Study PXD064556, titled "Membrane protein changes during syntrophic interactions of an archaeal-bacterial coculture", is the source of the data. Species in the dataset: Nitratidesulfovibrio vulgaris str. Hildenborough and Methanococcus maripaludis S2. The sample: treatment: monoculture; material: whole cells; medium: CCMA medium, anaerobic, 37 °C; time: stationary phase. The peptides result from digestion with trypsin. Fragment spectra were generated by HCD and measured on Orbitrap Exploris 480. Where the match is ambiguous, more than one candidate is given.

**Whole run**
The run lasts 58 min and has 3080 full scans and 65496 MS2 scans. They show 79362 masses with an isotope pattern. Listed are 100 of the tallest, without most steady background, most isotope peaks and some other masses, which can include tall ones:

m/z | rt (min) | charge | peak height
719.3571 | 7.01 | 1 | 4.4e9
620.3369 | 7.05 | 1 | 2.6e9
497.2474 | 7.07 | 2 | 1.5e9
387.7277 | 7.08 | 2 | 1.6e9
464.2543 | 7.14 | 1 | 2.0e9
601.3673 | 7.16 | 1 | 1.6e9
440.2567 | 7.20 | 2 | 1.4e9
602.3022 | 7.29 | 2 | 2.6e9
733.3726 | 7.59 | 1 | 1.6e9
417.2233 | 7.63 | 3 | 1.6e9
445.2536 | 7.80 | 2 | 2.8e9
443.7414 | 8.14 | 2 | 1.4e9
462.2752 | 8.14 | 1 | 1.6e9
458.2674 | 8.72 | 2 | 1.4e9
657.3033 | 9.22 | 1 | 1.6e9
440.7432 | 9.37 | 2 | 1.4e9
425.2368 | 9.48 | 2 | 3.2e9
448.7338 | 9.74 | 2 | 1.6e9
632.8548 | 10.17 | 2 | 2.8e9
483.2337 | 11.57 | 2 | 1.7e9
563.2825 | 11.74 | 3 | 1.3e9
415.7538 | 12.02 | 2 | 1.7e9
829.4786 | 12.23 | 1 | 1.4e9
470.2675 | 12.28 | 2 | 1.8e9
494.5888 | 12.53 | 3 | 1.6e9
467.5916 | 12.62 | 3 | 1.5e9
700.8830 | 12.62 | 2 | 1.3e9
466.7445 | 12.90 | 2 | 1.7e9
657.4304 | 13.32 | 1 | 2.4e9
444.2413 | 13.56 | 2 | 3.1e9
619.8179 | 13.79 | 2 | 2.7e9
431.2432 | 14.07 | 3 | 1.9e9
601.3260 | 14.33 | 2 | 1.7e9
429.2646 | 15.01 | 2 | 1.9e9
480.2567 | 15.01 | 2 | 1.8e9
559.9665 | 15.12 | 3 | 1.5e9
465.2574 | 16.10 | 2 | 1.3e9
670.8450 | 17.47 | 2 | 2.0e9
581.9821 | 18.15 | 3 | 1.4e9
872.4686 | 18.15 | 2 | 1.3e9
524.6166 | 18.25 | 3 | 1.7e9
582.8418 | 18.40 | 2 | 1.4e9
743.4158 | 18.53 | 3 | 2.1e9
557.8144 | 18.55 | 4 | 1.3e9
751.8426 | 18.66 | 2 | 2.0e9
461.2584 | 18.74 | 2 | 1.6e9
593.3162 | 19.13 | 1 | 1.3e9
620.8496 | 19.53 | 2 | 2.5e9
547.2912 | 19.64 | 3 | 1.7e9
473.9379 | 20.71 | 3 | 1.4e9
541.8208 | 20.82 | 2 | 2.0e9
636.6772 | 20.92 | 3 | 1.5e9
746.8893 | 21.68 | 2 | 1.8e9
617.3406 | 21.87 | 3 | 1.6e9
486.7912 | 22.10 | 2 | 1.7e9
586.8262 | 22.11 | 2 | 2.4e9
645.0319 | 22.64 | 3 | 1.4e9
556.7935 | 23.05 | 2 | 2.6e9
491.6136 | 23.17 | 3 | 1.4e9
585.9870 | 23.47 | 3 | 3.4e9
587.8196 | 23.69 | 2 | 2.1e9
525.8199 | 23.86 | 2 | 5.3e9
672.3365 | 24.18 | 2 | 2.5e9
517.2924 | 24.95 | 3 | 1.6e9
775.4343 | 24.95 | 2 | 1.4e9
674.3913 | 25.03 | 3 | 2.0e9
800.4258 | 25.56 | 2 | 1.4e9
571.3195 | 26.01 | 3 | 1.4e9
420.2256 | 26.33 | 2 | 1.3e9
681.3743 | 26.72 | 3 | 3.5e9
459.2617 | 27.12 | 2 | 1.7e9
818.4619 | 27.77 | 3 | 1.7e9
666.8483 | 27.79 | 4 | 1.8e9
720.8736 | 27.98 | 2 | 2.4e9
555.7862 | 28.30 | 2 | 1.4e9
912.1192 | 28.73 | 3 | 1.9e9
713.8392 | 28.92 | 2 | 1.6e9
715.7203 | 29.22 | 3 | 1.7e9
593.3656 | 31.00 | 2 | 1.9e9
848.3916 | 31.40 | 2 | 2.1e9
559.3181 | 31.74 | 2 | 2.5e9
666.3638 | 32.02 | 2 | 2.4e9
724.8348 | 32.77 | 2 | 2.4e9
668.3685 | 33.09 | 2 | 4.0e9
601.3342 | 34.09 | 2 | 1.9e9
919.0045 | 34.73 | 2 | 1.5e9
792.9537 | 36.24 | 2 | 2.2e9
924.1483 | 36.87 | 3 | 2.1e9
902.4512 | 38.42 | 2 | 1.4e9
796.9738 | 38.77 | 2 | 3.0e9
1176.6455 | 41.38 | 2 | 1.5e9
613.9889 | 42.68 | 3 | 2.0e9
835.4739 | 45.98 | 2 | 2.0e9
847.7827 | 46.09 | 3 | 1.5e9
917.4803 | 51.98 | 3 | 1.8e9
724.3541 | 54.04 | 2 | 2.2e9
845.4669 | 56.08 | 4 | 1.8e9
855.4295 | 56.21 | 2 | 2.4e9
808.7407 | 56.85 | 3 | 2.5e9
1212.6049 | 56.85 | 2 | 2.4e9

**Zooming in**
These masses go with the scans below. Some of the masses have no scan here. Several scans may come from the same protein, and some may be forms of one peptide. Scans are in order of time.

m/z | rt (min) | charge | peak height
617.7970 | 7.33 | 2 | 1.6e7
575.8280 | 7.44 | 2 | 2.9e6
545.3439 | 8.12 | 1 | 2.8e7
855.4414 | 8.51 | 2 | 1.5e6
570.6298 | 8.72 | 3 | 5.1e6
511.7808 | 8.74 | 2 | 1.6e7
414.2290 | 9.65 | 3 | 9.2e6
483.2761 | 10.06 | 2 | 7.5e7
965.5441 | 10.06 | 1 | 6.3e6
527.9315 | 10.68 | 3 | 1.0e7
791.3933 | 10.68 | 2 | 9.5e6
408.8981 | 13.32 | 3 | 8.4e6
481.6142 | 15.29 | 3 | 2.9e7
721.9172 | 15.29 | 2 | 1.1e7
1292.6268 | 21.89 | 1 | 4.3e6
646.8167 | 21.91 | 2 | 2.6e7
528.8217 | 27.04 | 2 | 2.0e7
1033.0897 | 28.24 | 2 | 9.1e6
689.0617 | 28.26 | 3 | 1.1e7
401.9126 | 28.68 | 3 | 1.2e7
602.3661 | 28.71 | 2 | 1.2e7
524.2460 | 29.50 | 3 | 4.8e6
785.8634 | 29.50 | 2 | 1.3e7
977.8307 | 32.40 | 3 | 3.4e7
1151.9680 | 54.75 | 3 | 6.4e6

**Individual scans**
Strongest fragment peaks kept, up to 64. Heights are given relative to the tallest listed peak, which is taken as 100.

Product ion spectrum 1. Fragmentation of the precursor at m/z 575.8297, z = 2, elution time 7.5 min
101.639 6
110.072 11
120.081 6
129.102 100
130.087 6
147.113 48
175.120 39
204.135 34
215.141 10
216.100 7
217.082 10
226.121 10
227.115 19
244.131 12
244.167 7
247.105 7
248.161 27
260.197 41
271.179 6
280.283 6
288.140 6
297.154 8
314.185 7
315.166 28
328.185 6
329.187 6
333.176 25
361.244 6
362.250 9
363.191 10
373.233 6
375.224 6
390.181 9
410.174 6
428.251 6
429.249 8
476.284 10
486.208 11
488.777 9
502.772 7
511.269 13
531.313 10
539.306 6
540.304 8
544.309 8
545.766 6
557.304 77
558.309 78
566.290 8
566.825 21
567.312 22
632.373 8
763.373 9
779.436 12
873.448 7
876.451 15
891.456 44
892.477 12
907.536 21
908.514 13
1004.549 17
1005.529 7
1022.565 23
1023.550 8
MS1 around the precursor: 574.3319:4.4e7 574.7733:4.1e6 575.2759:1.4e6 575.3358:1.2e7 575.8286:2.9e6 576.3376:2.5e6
Fragment annotation:
120.081 → imm. F
129.102 → y1-H2O
130.087 → y1-NH3
147.113 → y1
226.121 → b2-H2O
244.131 → b2
260.197 → y2
375.224 → y3
502.772 → b8 2+
566.825 → precursor-H2O 2+
567.312 → precursor-NH3 2+
632.373 → y5
779.436 → y6
873.448 → b7-H2O
891.456 → b7
907.536 → y7
1004.549 → b8
1005.529 → y8-NH3
1022.565 → y8
Match: KDKFKEDIK
How sure: 99%

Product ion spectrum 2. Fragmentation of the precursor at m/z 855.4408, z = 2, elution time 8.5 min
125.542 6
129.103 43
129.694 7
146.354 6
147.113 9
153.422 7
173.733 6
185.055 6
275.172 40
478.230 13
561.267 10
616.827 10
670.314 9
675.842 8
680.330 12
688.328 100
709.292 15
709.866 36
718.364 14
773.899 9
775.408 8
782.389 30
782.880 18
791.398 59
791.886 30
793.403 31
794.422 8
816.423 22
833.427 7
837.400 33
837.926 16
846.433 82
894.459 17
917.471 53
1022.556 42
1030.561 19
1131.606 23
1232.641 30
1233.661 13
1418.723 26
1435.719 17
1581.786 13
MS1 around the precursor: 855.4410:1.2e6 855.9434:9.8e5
Fragment annotation:
129.103 → y1-H2O
147.113 → y1
275.172 → y3
478.230 → b4
561.267 → b5-H2O
616.827 → y12 2+
670.314 → y7-H2O
680.330 → b6
688.328 → y7
709.866 → y14 2+
718.364 → b13 2+
775.408 → b7-H2O
782.389 → b15 2+
782.880 → y15-NH3 2+
791.398 → y15 2+
793.403 → b7
816.423 → y8
846.433 → precursor-H2O 2+
894.459 → b8
917.471 → y9
1022.556 → b9
1030.561 → y10
1131.606 → y11
1232.641 → y12
1418.723 → y14
1435.719 → b13
1581.786 → y15
Match: KYGETTITKPSNDGAK
How sure: 99%

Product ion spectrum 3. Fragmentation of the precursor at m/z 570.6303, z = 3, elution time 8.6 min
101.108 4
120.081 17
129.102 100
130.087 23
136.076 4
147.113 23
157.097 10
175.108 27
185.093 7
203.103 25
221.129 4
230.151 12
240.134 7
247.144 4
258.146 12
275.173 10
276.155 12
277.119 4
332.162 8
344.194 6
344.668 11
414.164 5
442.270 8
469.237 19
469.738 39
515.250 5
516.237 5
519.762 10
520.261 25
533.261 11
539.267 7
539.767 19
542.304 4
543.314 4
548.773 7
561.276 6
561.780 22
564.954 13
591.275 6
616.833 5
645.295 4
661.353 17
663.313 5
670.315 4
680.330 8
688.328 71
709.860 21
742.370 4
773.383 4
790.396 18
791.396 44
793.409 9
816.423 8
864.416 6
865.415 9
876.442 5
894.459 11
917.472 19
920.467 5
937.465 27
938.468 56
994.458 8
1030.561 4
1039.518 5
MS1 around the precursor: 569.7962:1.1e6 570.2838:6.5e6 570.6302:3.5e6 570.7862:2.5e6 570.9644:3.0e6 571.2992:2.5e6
The same neutral mass as scan 2, at another charge and at about the same time. Recurring here: that scan's y3, y7, y8, y9, y10, y12 2+, y14 2+ and y15 2+.
Fragment annotation:
101.108 → a1
129.102 → y1-H2O
130.087 → y1-NH3
136.076 → imm. Y
147.113 → y1
258.146 → y3-NH3
275.173 → y3
332.162 → b3-NH3
344.668 → y7 2+
414.164 → internal PSND
561.276 → b5-H2O
564.954 → precursor-NH3 3+
591.275 → y6
616.833 → y12 2+
670.315 → y7-H2O
680.330 → b6
688.328 → y7
709.860 → y14 2+
773.383 → b15-H2O 2+
791.396 → y15 2+
793.409 → b7
816.423 → y8
876.442 → b8-H2O
894.459 → b8
917.472 → y9
1030.561 → y10
Match: KYGETTITKPSNDGAK
How sure: 99%

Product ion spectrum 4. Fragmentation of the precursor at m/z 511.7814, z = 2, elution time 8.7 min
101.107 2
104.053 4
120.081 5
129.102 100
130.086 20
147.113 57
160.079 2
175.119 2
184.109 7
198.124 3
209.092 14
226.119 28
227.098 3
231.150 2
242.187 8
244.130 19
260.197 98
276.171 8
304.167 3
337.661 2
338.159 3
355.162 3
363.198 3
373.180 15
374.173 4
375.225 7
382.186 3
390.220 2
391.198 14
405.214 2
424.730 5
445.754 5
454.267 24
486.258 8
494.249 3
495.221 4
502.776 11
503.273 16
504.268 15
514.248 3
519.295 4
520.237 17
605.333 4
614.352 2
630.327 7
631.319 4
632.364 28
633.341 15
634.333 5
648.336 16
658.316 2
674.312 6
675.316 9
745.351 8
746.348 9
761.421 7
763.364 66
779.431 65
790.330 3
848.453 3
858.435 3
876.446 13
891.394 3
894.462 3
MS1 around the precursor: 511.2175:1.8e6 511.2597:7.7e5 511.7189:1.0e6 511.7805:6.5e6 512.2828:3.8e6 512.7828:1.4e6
Compared with scan 1, this peptide measures about 128.10 Da lighter. The peaks in common include that scan's y1, y2, y3, y5 and y6. Moved by the same mass: scan 1's b7 to 763.364 (b6 here), b8 to 876.446 (b7 here).
Fragment annotation:
101.107 → imm. K
120.081 → imm. F
129.102 → y1-H2O
130.086 → y1-NH3
147.113 → y1
226.119 → b2-H2O
242.187 → y2-H2O
244.130 → b2
260.197 → y2
276.171 → internal KF
374.173 → b3-NH3
375.225 → y3
382.186 → b6 2+
390.220 → y6 2+
391.198 → b3
405.214 → internal FKE
445.754 → y7-NH3 2+
454.267 → y7 2+
486.258 → y4-H2O
502.776 → precursor-H2O 2+
504.268 → y4
519.295 → b4
520.237 → internal FKED
614.352 → y5-H2O
630.327 → b5-H2O
632.364 → y5
648.336 → b5
745.351 → b6-H2O
761.421 → y6-H2O
763.364 → b6
779.431 → y6
848.453 → a7
858.435 → b7-H2O
876.446 → b7
Match: DKFKEDIK
How sure: 99%

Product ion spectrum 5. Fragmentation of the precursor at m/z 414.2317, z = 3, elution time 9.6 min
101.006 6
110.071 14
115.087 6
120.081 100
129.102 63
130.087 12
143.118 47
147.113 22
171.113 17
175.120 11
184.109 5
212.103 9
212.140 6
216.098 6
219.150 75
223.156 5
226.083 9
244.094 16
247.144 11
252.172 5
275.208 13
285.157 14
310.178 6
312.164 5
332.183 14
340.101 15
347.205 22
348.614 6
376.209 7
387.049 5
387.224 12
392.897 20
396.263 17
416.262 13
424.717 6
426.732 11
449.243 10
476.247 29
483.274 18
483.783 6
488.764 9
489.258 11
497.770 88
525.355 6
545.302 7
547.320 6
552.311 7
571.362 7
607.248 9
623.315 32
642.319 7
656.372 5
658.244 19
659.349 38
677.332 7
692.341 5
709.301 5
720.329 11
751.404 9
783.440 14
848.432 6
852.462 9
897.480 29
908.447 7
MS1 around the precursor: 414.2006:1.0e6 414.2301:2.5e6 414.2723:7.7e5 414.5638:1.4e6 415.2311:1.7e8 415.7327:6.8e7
Fragment annotation:
120.081 → imm. F
175.120 → y1
212.140 → b2-CH4SO
312.164 → y5 2+
347.205 → y3
376.209 → y6 2+
392.897 → precursor-CH4SO 3+
426.732 → y7 2+
476.247 → y4
483.274 → y8 2+
489.258 → b8-H2O 2+
547.320 → y9 2+
623.315 → y5
751.404 → y6
852.462 → y7
Match: M[Oxidation]KLTKFETAR
How sure: 98%

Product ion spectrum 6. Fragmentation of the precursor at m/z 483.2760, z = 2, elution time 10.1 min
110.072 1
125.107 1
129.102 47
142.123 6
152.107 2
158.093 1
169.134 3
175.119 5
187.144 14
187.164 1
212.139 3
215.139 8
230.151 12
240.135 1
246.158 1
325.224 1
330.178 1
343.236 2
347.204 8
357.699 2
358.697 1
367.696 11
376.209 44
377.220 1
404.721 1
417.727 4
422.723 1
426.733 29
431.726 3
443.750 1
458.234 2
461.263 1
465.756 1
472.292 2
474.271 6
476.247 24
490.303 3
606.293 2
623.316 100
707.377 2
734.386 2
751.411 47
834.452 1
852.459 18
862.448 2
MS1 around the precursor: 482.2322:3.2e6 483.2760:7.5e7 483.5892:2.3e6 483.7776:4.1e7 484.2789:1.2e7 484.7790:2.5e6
Relative to scan 5, the neutral mass is about 275.14 Da lighter. Recurring here: that scan's y1, y3, y4, y5, y6, y6 2+, y7 and y7 2+.
Fragment annotation:
158.093 → y1-NH3
175.119 → y1
187.144 → a2
212.139 → internal TK-H2O
215.139 → b2
230.151 → internal TK
246.158 → y2
325.224 → b3-H2O
330.178 → y3-NH3
343.236 → b3
347.204 → y3
367.696 → y6-NH3 2+
376.209 → y6 2+
377.220 → internal TKF
417.727 → y7-H2O 2+
426.733 → y7 2+
458.234 → y4-H2O
472.292 → b4-H2O
474.271 → precursor-H2O 2+
476.247 → y4
490.303 → b4
606.293 → y5-NH3
623.316 → y5
734.386 → y6-NH3
751.411 → y6
834.452 → y7-H2O
852.459 → y7
Match: LTKFETAR
How sure: 99%

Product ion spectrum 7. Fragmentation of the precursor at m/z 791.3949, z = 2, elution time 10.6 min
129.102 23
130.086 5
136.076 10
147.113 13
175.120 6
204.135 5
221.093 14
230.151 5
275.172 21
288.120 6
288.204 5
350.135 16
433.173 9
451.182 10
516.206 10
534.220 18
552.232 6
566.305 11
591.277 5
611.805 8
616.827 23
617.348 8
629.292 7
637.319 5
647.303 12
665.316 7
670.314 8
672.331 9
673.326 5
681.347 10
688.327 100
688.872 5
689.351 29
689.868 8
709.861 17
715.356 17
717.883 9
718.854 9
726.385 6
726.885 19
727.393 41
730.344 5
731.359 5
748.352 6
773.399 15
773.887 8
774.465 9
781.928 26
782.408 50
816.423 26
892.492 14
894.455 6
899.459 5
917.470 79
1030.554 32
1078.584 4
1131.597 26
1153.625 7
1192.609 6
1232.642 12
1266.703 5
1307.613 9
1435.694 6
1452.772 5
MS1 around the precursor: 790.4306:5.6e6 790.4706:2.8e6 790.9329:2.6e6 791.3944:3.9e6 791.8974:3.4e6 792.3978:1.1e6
Compared with scan 2, the neutral mass is about 128.09 Da lighter. The peaks in common include that scan's y7, y8, y9, y10, y11, y12, y12 2+ and y14 2+. Shifted by that mass: scan 2's b4 to 350.135 (b3 here), b6 to 552.232 (b5 here), b7 to 665.316 (b6 here), b9 to 894.455 (b8 here), b13 to 1307.613 (b12 here).
Fragment annotation:
129.102 → y1-H2O
130.086 → y1-NH3
136.076 → imm. Y
147.113 → y1
221.093 → b2
230.151 → internal TK
275.172 → y3
288.120 → internal GET
350.135 → b3
433.173 → b4-H2O
451.182 → b4
534.220 → b5-H2O
552.232 → b5
566.305 → y11 2+
591.277 → y6
616.827 → y12 2+
637.319 → a6
647.303 → b6-H2O
665.316 → b6
670.314 → y7-H2O
681.347 → y13 2+
688.327 → y7
709.861 → y14 2+
748.352 → b7-H2O
816.423 → y8
894.455 → b8
899.459 → y9-H2O
917.470 → y9
1030.554 → y10
1131.597 → y11
1232.642 → y12
1307.613 → b12
Match: YGETTITKPSNDGAK
How sure: 99%

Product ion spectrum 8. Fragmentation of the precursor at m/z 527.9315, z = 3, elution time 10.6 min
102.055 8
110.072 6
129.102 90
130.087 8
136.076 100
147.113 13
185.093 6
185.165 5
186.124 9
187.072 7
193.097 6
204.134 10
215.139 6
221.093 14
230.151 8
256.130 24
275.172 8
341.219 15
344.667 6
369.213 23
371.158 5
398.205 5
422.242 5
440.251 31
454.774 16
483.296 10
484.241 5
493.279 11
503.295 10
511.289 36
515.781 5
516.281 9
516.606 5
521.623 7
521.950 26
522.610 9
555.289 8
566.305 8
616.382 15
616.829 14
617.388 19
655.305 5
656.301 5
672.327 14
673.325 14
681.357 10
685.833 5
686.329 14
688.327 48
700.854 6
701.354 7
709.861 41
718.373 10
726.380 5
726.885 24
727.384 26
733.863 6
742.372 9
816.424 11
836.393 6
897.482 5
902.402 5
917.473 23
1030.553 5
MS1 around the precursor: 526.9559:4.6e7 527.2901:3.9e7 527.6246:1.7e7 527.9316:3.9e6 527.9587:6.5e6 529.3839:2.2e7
The same neutral mass as scan 7, at another charge and at about the same time. Recurring here: scan 7's y7, y8, y9, y10, y11 2+, y12 2+, y13 2+ and y14 2+.
Fragment annotation:
102.055 → imm. E
129.102 → y1-H2O
130.087 → y1-NH3
136.076 → imm. Y
147.113 → y1
193.097 → a2
221.093 → b2
275.172 → y3
344.667 → y7 2+
515.781 → y10 2+
566.305 → y11 2+
616.829 → y12 2+
681.357 → y13 2+
688.327 → y7
700.854 → y14-H2O 2+
701.354 → y14-NH3 2+
709.861 → y14 2+
816.424 → y8
917.473 → y9
1030.553 → y10
Match: YGETTITKPSNDGAK
How sure: 98%

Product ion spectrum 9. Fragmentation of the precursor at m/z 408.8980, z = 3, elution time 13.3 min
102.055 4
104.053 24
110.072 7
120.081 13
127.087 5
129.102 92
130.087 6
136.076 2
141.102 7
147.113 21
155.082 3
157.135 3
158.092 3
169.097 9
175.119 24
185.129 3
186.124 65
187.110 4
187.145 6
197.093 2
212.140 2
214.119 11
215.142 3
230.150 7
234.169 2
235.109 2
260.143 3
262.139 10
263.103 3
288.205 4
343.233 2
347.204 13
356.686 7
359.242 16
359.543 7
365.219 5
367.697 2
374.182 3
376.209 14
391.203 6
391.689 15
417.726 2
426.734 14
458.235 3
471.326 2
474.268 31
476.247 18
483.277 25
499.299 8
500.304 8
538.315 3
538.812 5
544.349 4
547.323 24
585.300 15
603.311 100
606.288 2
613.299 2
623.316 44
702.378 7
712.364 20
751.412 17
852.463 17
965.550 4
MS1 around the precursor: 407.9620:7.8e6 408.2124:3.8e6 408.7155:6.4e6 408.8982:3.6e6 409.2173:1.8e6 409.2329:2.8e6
Compared with scan 5, the neutral mass is about 16.00 Da lighter. Shared peaks include scan 5's y4, y5, y6, y6 2+, y7, y7 2+, y8 2+ and y9 2+.
Fragment annotation:
102.055 → imm. E
104.053 → imm. M
120.081 → imm. F
158.092 → y1-NH3
175.119 → y1
260.143 → b2
343.233 → internal KLT
347.204 → y3
365.219 → y9 3+
367.697 → y6-NH3 2+
376.209 → y6 2+
417.726 → y7-H2O 2+
426.734 → y7 2+
458.235 → y4-H2O
471.326 → internal KLTK
476.247 → y4
483.277 → y8 2+
538.315 → y9-H2O 2+
538.812 → y9-NH3 2+
547.323 → y9 2+
606.288 → y5-NH3
623.316 → y5
751.412 → y6
852.463 → y7
965.550 → y8
Match: MKLTKFETAR
How sure: 99%

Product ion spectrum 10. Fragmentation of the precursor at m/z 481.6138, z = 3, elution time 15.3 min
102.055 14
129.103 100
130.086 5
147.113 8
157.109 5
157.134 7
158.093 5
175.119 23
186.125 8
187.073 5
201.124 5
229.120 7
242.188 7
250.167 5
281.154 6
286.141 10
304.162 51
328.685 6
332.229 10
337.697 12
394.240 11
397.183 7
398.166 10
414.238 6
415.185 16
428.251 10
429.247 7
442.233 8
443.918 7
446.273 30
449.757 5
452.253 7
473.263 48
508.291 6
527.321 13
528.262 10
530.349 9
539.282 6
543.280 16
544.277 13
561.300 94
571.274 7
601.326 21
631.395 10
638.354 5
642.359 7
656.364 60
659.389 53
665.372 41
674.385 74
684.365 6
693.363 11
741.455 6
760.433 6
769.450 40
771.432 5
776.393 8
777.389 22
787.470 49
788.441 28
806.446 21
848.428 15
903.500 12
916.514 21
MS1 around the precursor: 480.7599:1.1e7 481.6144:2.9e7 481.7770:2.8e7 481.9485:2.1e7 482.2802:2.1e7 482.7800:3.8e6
Fragment annotation:
102.055 → imm. E
129.103 → y1-H2O
130.086 → y1-NH3
147.113 → y1
186.125 → internal GK
187.073 → internal AD
201.124 → internal VE-CO
229.120 → internal VE
242.188 → b2
281.154 → y5 2+
286.141 → internal ADV
328.685 → b6 2+
332.229 → y3
337.697 → y6 2+
394.240 → y7 2+
414.238 → internal KADV
415.185 → internal ADVE
428.251 → b4
429.247 → y4-NH3
443.918 → y12 3+
446.273 → y4
449.757 → y8-H2O 2+
508.291 → y9 2+
527.321 → b5
544.277 → y5-NH3
561.300 → y5
601.326 → y11 2+
638.354 → b6-H2O
656.364 → b6
665.372 → y12 2+
674.385 → y6
741.455 → a7
769.450 → b7
787.470 → y7
916.514 → y8
Match: IKADVELIDNGKK
How sure: 98%
Another precursor seems to contribute: RIFIEER, 2+, precursor 481.78. Ions: y1 175.119, y2 304.162, b4 530.349, b5 659.389, y5 693.363, y6 806.446

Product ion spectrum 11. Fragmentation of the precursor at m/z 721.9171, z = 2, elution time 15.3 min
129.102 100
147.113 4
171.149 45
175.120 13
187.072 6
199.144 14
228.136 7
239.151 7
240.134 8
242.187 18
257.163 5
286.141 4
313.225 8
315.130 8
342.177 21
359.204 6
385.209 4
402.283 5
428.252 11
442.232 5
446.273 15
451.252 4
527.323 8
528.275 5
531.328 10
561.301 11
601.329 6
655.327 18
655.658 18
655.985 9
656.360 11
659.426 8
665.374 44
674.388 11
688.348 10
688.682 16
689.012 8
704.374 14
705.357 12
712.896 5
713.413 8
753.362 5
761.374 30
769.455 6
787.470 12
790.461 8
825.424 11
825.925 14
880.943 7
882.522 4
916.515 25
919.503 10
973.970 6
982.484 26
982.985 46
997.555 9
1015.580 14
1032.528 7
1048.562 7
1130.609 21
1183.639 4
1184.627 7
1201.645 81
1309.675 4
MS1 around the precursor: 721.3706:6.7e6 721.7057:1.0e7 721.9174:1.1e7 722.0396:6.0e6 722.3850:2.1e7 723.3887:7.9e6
Same neutral mass as scan 10, in a different charge state and at about the same time. Shared peaks include scan 10's y1, y4, y5, y6, y7, y8, y11 2+ and y12 2+.
Fragment annotation:
129.102 → y1-H2O
147.113 → y1
242.187 → b2
286.141 → internal ADV
313.225 → b3
428.252 → b4
446.273 → y4
527.323 → b5
561.301 → y5
601.329 → y11 2+
656.360 → b6
665.374 → y12 2+
674.388 → y6
769.455 → b7
787.470 → y7
916.515 → y8
997.555 → b9
1015.580 → y9
1130.609 → y10
1183.639 → y11-H2O
1184.627 → y11-NH3
1201.645 → y11
Match: IKADVELIDNGKK
How sure: 98%
Another precursor seems to contribute: VVGEQKPDNFEEMKEKVR, 3+, precursor 721.37. Ions: y1 175.120, b2 199.144, b4 385.209, y3 402.283, y4 531.328, y5 659.426, y6 790.461, y7 919.503

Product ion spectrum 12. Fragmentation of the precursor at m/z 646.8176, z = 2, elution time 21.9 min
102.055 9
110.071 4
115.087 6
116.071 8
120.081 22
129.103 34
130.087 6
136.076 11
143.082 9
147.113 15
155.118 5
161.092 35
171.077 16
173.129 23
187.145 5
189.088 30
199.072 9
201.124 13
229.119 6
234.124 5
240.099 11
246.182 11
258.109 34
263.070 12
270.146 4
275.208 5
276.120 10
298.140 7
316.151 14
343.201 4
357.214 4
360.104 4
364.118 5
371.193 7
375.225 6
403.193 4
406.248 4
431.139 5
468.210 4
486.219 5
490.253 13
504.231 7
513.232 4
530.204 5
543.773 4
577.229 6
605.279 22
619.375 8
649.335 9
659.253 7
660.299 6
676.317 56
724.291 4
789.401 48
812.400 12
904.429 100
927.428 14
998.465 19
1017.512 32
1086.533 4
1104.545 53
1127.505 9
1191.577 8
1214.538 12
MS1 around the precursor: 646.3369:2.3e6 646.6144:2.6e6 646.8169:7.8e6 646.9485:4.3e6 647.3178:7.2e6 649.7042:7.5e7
Fragment annotation:
102.055 → imm. E
129.103 → y1-H2O
130.087 → y1-NH3
147.113 → y1
161.092 → a2
171.077 → b2-H2O
173.129 → internal SL-CO
189.088 → b2
201.124 → internal SL
229.119 → internal LD
246.182 → y2
258.109 → b3-H2O
276.120 → b3
298.140 → internal SLD-H2O
316.151 → internal SLD
357.214 → y3-H2O
360.104 → internal DDE
371.193 → b4-H2O
375.225 → y3
431.139 → internal ADDE
486.219 → b5-H2O
490.253 → y4
504.231 → b5
543.773 → y10-H2O 2+
605.279 → y5
676.317 → y6
789.401 → y7
904.429 → y8
1017.512 → y9
1086.533 → y10-H2O
1104.545 → y10
1191.577 → y11
Match: TSSLDLADDEVK
How sure: 99%
Another precursor seems to contribute: M[Oxidation]DTVNFSEADYNEMKK, 3+, precursor 646.61. Ions: b2 263.070, y2 275.208, b3 364.118, y3 406.248, b5 577.229, y5 649.335, y6 812.400, y7 927.428, y8 998.465, y9 1127.505, y10 1214.538

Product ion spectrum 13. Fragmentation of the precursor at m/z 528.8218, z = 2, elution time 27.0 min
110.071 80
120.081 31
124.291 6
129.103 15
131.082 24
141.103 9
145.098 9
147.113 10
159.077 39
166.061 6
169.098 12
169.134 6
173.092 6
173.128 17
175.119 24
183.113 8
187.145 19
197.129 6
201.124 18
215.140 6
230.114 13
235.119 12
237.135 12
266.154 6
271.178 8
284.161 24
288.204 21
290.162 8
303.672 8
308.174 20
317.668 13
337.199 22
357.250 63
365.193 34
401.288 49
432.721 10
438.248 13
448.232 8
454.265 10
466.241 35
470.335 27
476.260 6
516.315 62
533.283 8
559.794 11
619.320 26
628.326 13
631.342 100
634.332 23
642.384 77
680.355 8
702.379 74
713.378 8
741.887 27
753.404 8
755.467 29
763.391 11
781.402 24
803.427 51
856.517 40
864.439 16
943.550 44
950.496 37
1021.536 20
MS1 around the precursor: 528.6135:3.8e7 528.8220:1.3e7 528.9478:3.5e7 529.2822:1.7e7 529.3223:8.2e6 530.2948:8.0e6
Fragment annotation:
129.103 → y1-H2O
147.113 → y1
173.128 → a2
183.113 → b2-H2O
201.124 → b2
284.161 → b3-H2O
357.250 → y3
454.265 → b5-H2O
470.335 → y4
642.384 → y6
755.467 → y7
856.517 → y8
943.550 → y9
Match: ISTIGDIPIK
How sure: 99%
Another precursor seems to contribute: TGAVHPAFTADDLIR, 3+, precursor 528.61. Ions: b2 159.077, y1 175.119, b3 230.114, y2 288.204, y3 401.288, b5 466.241, y4 516.315, y5 631.342, b7 634.332, y6 702.379, b8 781.402, y7 803.427, y8 950.496, y9 1021.536

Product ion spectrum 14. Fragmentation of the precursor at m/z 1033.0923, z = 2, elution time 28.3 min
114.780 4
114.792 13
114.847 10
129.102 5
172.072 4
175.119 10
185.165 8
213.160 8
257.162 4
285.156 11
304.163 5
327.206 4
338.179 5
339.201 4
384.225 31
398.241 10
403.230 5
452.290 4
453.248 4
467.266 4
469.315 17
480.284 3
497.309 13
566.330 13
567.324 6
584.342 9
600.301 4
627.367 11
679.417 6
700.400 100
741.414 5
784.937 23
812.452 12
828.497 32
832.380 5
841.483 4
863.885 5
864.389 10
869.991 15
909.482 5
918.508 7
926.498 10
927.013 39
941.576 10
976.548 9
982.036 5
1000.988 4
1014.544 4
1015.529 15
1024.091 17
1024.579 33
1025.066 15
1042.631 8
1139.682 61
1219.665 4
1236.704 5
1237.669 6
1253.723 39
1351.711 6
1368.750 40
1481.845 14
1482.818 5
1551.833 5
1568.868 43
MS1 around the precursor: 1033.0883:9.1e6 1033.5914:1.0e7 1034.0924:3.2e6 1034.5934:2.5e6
Fragment annotation:
172.072 → internal NG
175.119 → y1
185.165 → a2
213.160 → b2
285.156 → internal NGI
304.163 → y2
327.206 → b3
384.225 → b4
403.230 → y3
469.315 → a5
480.284 → b5-NH3
497.309 → b5
566.330 → b6-H2O
584.342 → b6
627.367 → y11 2+
679.417 → b7-H2O
700.400 → y6
741.414 → y13 2+
784.937 → y14 2+
812.452 → b8
828.497 → y7
841.483 → y15 2+
869.991 → y16 2+
918.508 → y17-NH3 2+
926.498 → b9
927.013 → y17 2+
941.576 → y8
976.548 → y18 2+
1024.091 → precursor-H2O 2+
1024.579 → precursor-NH3 2+
1042.631 → y9
1139.682 → y10
1219.665 → b12-H2O
1236.704 → y11-NH3
1237.669 → b12
1253.723 → y11
1351.711 → y12-NH3
1368.750 → y12
1481.845 → y13
1551.833 → y14-NH3
1568.868 → y14
Match: IVNGISIDNPTLKPSLVER
How sure: 99%

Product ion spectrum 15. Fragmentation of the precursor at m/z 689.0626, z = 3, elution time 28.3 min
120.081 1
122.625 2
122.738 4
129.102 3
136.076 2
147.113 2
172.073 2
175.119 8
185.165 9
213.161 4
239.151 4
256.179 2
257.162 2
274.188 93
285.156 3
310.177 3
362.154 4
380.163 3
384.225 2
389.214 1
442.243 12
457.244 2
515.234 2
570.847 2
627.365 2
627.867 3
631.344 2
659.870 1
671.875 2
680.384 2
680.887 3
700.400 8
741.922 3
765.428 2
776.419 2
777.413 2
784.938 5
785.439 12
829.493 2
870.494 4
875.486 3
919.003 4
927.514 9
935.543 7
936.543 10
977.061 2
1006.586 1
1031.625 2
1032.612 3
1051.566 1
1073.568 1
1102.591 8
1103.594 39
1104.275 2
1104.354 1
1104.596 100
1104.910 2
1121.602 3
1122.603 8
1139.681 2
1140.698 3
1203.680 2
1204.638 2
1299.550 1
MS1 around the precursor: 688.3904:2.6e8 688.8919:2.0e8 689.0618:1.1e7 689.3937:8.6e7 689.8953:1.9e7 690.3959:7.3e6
The same neutral mass as scan 14, at another charge and at about the same time. Shared peaks include that scan's b2, b4, y1, y6, y10, y11 2+ and y14 2+.
Fragment annotation:
175.119 → y1
185.165 → a2
213.161 → b2
310.177 → b3-NH3
384.225 → b4
627.365 → y11 2+
700.400 → y6
776.419 → y14-NH3 2+
784.938 → y14 2+
1139.681 → y10
Match: IVNGISIDNPTLKPSLVER
How sure: 90%

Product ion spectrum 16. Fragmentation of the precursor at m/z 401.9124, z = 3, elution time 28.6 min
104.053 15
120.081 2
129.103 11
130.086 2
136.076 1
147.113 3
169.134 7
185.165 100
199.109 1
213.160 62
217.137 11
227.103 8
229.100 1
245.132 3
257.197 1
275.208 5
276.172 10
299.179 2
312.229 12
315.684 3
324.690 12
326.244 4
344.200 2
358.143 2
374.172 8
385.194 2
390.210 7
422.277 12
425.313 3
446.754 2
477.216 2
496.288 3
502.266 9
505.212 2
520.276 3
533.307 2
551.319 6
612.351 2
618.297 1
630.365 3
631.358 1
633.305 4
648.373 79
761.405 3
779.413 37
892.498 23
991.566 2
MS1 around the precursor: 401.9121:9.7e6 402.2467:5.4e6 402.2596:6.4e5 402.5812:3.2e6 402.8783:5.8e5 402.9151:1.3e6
Fragment annotation:
104.053 → imm. M
120.081 → imm. F
129.103 → y1-H2O
130.086 → y1-NH3
147.113 → y1
185.165 → a2
199.109 → internal PE-CO
213.160 → b2
217.137 → internal LM-CO
227.103 → internal PE
229.100 → internal MP
245.132 → internal LM
257.197 → y2-H2O
275.208 → y2
276.172 → internal FK
312.229 → b3
315.684 → y5-H2O 2+
324.690 → y5 2+
326.244 → internal IVL
344.200 → internal VLM
358.143 → internal MPE
374.172 → internal PEF
390.210 → y6 2+
422.277 → y3
425.313 → b4
446.754 → y7 2+
496.288 → y8 2+
502.266 → internal PEFK
505.212 → internal MPEF
533.307 → y4-H2O
551.319 → y4
630.365 → y5-H2O
648.373 → y5
761.405 → y6-H2O
779.413 → y6
892.498 → y7
991.566 → y8
Match: VIVLMPEFKK
How sure: 99%

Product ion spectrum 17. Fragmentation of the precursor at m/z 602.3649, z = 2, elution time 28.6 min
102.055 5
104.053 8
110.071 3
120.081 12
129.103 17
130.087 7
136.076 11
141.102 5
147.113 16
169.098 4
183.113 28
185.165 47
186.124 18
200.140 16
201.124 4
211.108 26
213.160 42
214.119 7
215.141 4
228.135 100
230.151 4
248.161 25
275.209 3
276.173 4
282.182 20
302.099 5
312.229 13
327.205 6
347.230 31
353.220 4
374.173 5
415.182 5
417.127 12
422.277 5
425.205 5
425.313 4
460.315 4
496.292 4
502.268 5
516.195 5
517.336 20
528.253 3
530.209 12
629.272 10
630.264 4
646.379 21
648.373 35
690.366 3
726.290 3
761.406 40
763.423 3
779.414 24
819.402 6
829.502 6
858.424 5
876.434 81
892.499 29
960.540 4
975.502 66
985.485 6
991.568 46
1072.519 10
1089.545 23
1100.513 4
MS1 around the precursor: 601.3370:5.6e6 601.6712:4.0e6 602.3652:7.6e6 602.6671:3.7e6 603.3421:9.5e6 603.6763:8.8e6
Same neutral mass as scan 16, at another charge and at about the same time. Shared peaks include that scan's y1, y2, y3, y5, y6, y7, y8 and y8 2+.
Fragment annotation:
102.055 → imm. E
104.053 → imm. M
120.081 → imm. F
129.103 → y1-H2O
130.087 → y1-NH3
147.113 → y1
185.165 → a2
213.160 → b2
275.209 → y2
312.229 → b3
374.173 → internal PEF
422.277 → y3
425.313 → b4
496.292 → y8 2+
502.268 → internal PEFK
648.373 → y5
761.406 → y6-H2O
779.414 → y6
892.499 → y7
991.568 → y8
Match: VIVLMPEFKK
How sure: 99%

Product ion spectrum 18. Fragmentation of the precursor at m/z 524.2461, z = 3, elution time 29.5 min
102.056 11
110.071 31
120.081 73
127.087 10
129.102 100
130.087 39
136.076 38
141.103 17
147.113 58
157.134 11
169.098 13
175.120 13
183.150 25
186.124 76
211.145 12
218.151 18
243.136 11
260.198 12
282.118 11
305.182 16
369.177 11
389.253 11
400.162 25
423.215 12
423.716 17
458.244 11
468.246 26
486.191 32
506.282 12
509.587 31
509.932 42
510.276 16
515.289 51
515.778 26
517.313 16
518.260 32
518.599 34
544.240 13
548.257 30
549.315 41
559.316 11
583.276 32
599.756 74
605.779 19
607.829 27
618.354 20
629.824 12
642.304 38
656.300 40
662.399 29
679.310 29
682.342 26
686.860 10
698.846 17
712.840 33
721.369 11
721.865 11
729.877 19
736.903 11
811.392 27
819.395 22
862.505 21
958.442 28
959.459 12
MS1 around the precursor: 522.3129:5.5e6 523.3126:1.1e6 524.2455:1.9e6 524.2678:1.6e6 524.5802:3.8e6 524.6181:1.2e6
Fragment annotation:
102.056 → imm. E
110.071 → imm. H
120.081 → imm. F
129.102 → y1-H2O
130.087 → y1-NH3
136.076 → imm. Y
147.113 → y1
186.124 → a2
218.151 → y2
305.182 → y3
400.162 → internal FDH
468.246 → y4
548.257 → y9 2+
583.276 → y5
605.779 → y10 2+
679.310 → y11 2+
682.342 → y6
811.392 → y7
958.442 → y8
Match: NVFDHFEVDYSAK
How sure: 99%

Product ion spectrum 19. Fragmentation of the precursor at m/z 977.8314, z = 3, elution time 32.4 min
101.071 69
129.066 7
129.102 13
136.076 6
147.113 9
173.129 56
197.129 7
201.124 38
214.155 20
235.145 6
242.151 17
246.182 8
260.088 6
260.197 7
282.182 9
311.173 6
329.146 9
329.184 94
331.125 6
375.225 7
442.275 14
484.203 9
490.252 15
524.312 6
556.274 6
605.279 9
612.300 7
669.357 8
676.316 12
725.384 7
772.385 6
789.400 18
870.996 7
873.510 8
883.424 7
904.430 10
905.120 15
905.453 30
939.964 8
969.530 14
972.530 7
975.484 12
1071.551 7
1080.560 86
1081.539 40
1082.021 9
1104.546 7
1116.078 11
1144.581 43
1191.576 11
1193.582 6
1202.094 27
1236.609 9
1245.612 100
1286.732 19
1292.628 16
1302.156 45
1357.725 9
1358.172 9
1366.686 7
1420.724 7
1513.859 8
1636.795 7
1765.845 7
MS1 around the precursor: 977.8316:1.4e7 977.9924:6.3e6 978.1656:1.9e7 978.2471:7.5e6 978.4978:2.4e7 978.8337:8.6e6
Against scan 12, the neutral mass is about 1638.85 Da heavier. Recurring here: scan 12's y3, y4, y5, y6, y7, y8, y10 and y11.
Fragment annotation:
101.071 → imm. Q
129.066 → internal GA
129.102 → y1-H2O
147.113 → y1
173.129 → a2
201.124 → b2
214.155 → internal LQ-CO
242.151 → internal LQ
246.182 → y2
260.088 → internal SDG
282.182 → internal APL
311.173 → b3-H2O
329.184 → b3
331.125 → internal SDGA
375.225 → y3
490.252 → y4
524.312 → internal PLAIE
605.279 → y5
676.316 → y6
772.385 → b8
789.400 → y7
883.424 → y16 2+
904.430 → y8
939.964 → y17 2+
975.484 → y18 2+
1071.551 → y20-H2O 2+
1080.560 → y20 2+
1104.546 → y10
1116.078 → y21 2+
1144.581 → y22 2+
1191.576 → y11
1193.582 → y23-NH3 2+
1202.094 → y23 2+
1236.609 → y24-H2O 2+
1245.612 → y24 2+
1292.628 → y12
1302.156 → y25 2+
1420.724 → y13
1636.795 → y15
1765.845 → y16
Match: SLQISDGAPLAIESEKTSSLDLADDEVK
How sure: 99%
Another precursor seems to contribute: DVNINIGEKVSVLNAEIK, 2+, precursor 978.05. Ions: y2 260.197, b3 329.146, b5 556.274, b6 669.357, y8 873.510, y12 1286.732, y14 1513.859

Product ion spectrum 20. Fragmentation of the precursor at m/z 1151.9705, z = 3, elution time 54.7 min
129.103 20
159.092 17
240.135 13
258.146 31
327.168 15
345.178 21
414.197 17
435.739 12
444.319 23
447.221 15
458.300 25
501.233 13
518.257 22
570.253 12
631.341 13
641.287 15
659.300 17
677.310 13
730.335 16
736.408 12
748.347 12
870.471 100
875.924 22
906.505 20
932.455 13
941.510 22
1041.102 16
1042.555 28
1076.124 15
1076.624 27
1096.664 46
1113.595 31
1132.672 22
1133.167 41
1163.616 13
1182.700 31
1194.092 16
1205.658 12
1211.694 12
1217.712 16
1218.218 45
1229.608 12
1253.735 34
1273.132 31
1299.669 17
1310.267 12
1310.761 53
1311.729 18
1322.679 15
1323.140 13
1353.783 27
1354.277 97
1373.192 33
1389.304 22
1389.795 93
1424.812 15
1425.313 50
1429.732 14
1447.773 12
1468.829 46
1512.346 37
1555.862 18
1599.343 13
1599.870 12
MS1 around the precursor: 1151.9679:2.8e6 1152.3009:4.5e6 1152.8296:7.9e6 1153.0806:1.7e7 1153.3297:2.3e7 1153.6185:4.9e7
Fragment annotation:
129.103 → y1-H2O
240.135 → b3-H2O
258.146 → b3
327.168 → b4-H2O
345.178 → b4
414.197 → b5-H2O
444.319 → y4
501.233 → b6-H2O
659.300 → b8-H2O
677.310 → b8
730.335 → b9-H2O
748.347 → b9
1076.124 → y21 2+
1076.624 → y21 2+ 13C
1096.664 → y10
1113.595 → b25-NH3 2+
1132.672 → y22 2+
1133.167 → y22 2+ 13C
1211.694 → y11
1217.712 → y24 2+
1218.218 → y24 2+ 13C
1310.267 → y26 2+
1310.761 → y12
1353.783 → y27 2+
1389.304 → y28 2+
1424.812 → y29 2+
Match: SGLSSSSAASNAAVLATIGALGEKVDPDLVLDLAIK
How sure: 90%

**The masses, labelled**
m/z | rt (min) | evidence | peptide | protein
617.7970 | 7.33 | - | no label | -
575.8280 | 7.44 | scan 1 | KDKFKEDIK | aroK
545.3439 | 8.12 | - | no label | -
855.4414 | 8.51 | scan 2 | KYGETTITKPSNDGAK | aroK
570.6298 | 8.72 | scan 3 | KYGETTITKPSNDGAK | aroK
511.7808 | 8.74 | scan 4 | DKFKEDIK | aroK
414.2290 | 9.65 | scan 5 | M[Oxidation]KLTKFETAR | rpoK
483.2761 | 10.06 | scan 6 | LTKFETAR | rpoK
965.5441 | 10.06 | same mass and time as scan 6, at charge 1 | LTKFETAR | rpoK
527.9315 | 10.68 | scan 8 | YGETTITKPSNDGAK | aroK
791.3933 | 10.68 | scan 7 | YGETTITKPSNDGAK | aroK
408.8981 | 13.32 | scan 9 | MKLTKFETAR | rpoK
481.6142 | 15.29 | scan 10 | IKADVELIDNGKK | aroK
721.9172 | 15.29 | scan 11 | IKADVELIDNGKK | aroK
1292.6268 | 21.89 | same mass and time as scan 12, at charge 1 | TSSLDLADDEVK | rpoK
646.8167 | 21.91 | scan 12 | TSSLDLADDEVK | rpoK
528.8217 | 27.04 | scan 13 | ISTIGDIPIK | aroK
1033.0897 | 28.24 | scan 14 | IVNGISIDNPTLKPSLVER | aroK
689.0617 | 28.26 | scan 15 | IVNGISIDNPTLKPSLVER | aroK
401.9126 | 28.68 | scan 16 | VIVLMPEFKK | aroK
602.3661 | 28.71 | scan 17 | VIVLMPEFKK | aroK
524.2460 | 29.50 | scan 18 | NVFDHFEVDYSAK | aroK
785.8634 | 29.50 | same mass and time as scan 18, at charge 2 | NVFDHFEVDYSAK | aroK
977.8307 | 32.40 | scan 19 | SLQISDGAPLAIESEKTSSLDLADDEVK | rpoK
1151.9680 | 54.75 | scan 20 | SGLSSSSAASNAAVLATIGALGEKVDPDLVLDLAIK | aroK

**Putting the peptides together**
- Scans 1, 2, 3, 4, 7, 8, 10, 11, 13, 14, 15, 16, 17, 18 and 20: 10 peptides of Shikimate kinase (aroK, Q6M0F1). These scans cover residues 31-62, 66-124, 161-179 and 265-280 of its 283 residues.
- Scans 5, 6, 9, 12 and 19: 4 peptides of DNA-directed RNA polymerase, subunit K (rpoK, Q6LXM3). These scans cover residues 1-10 and 16-43 of its 57 residues.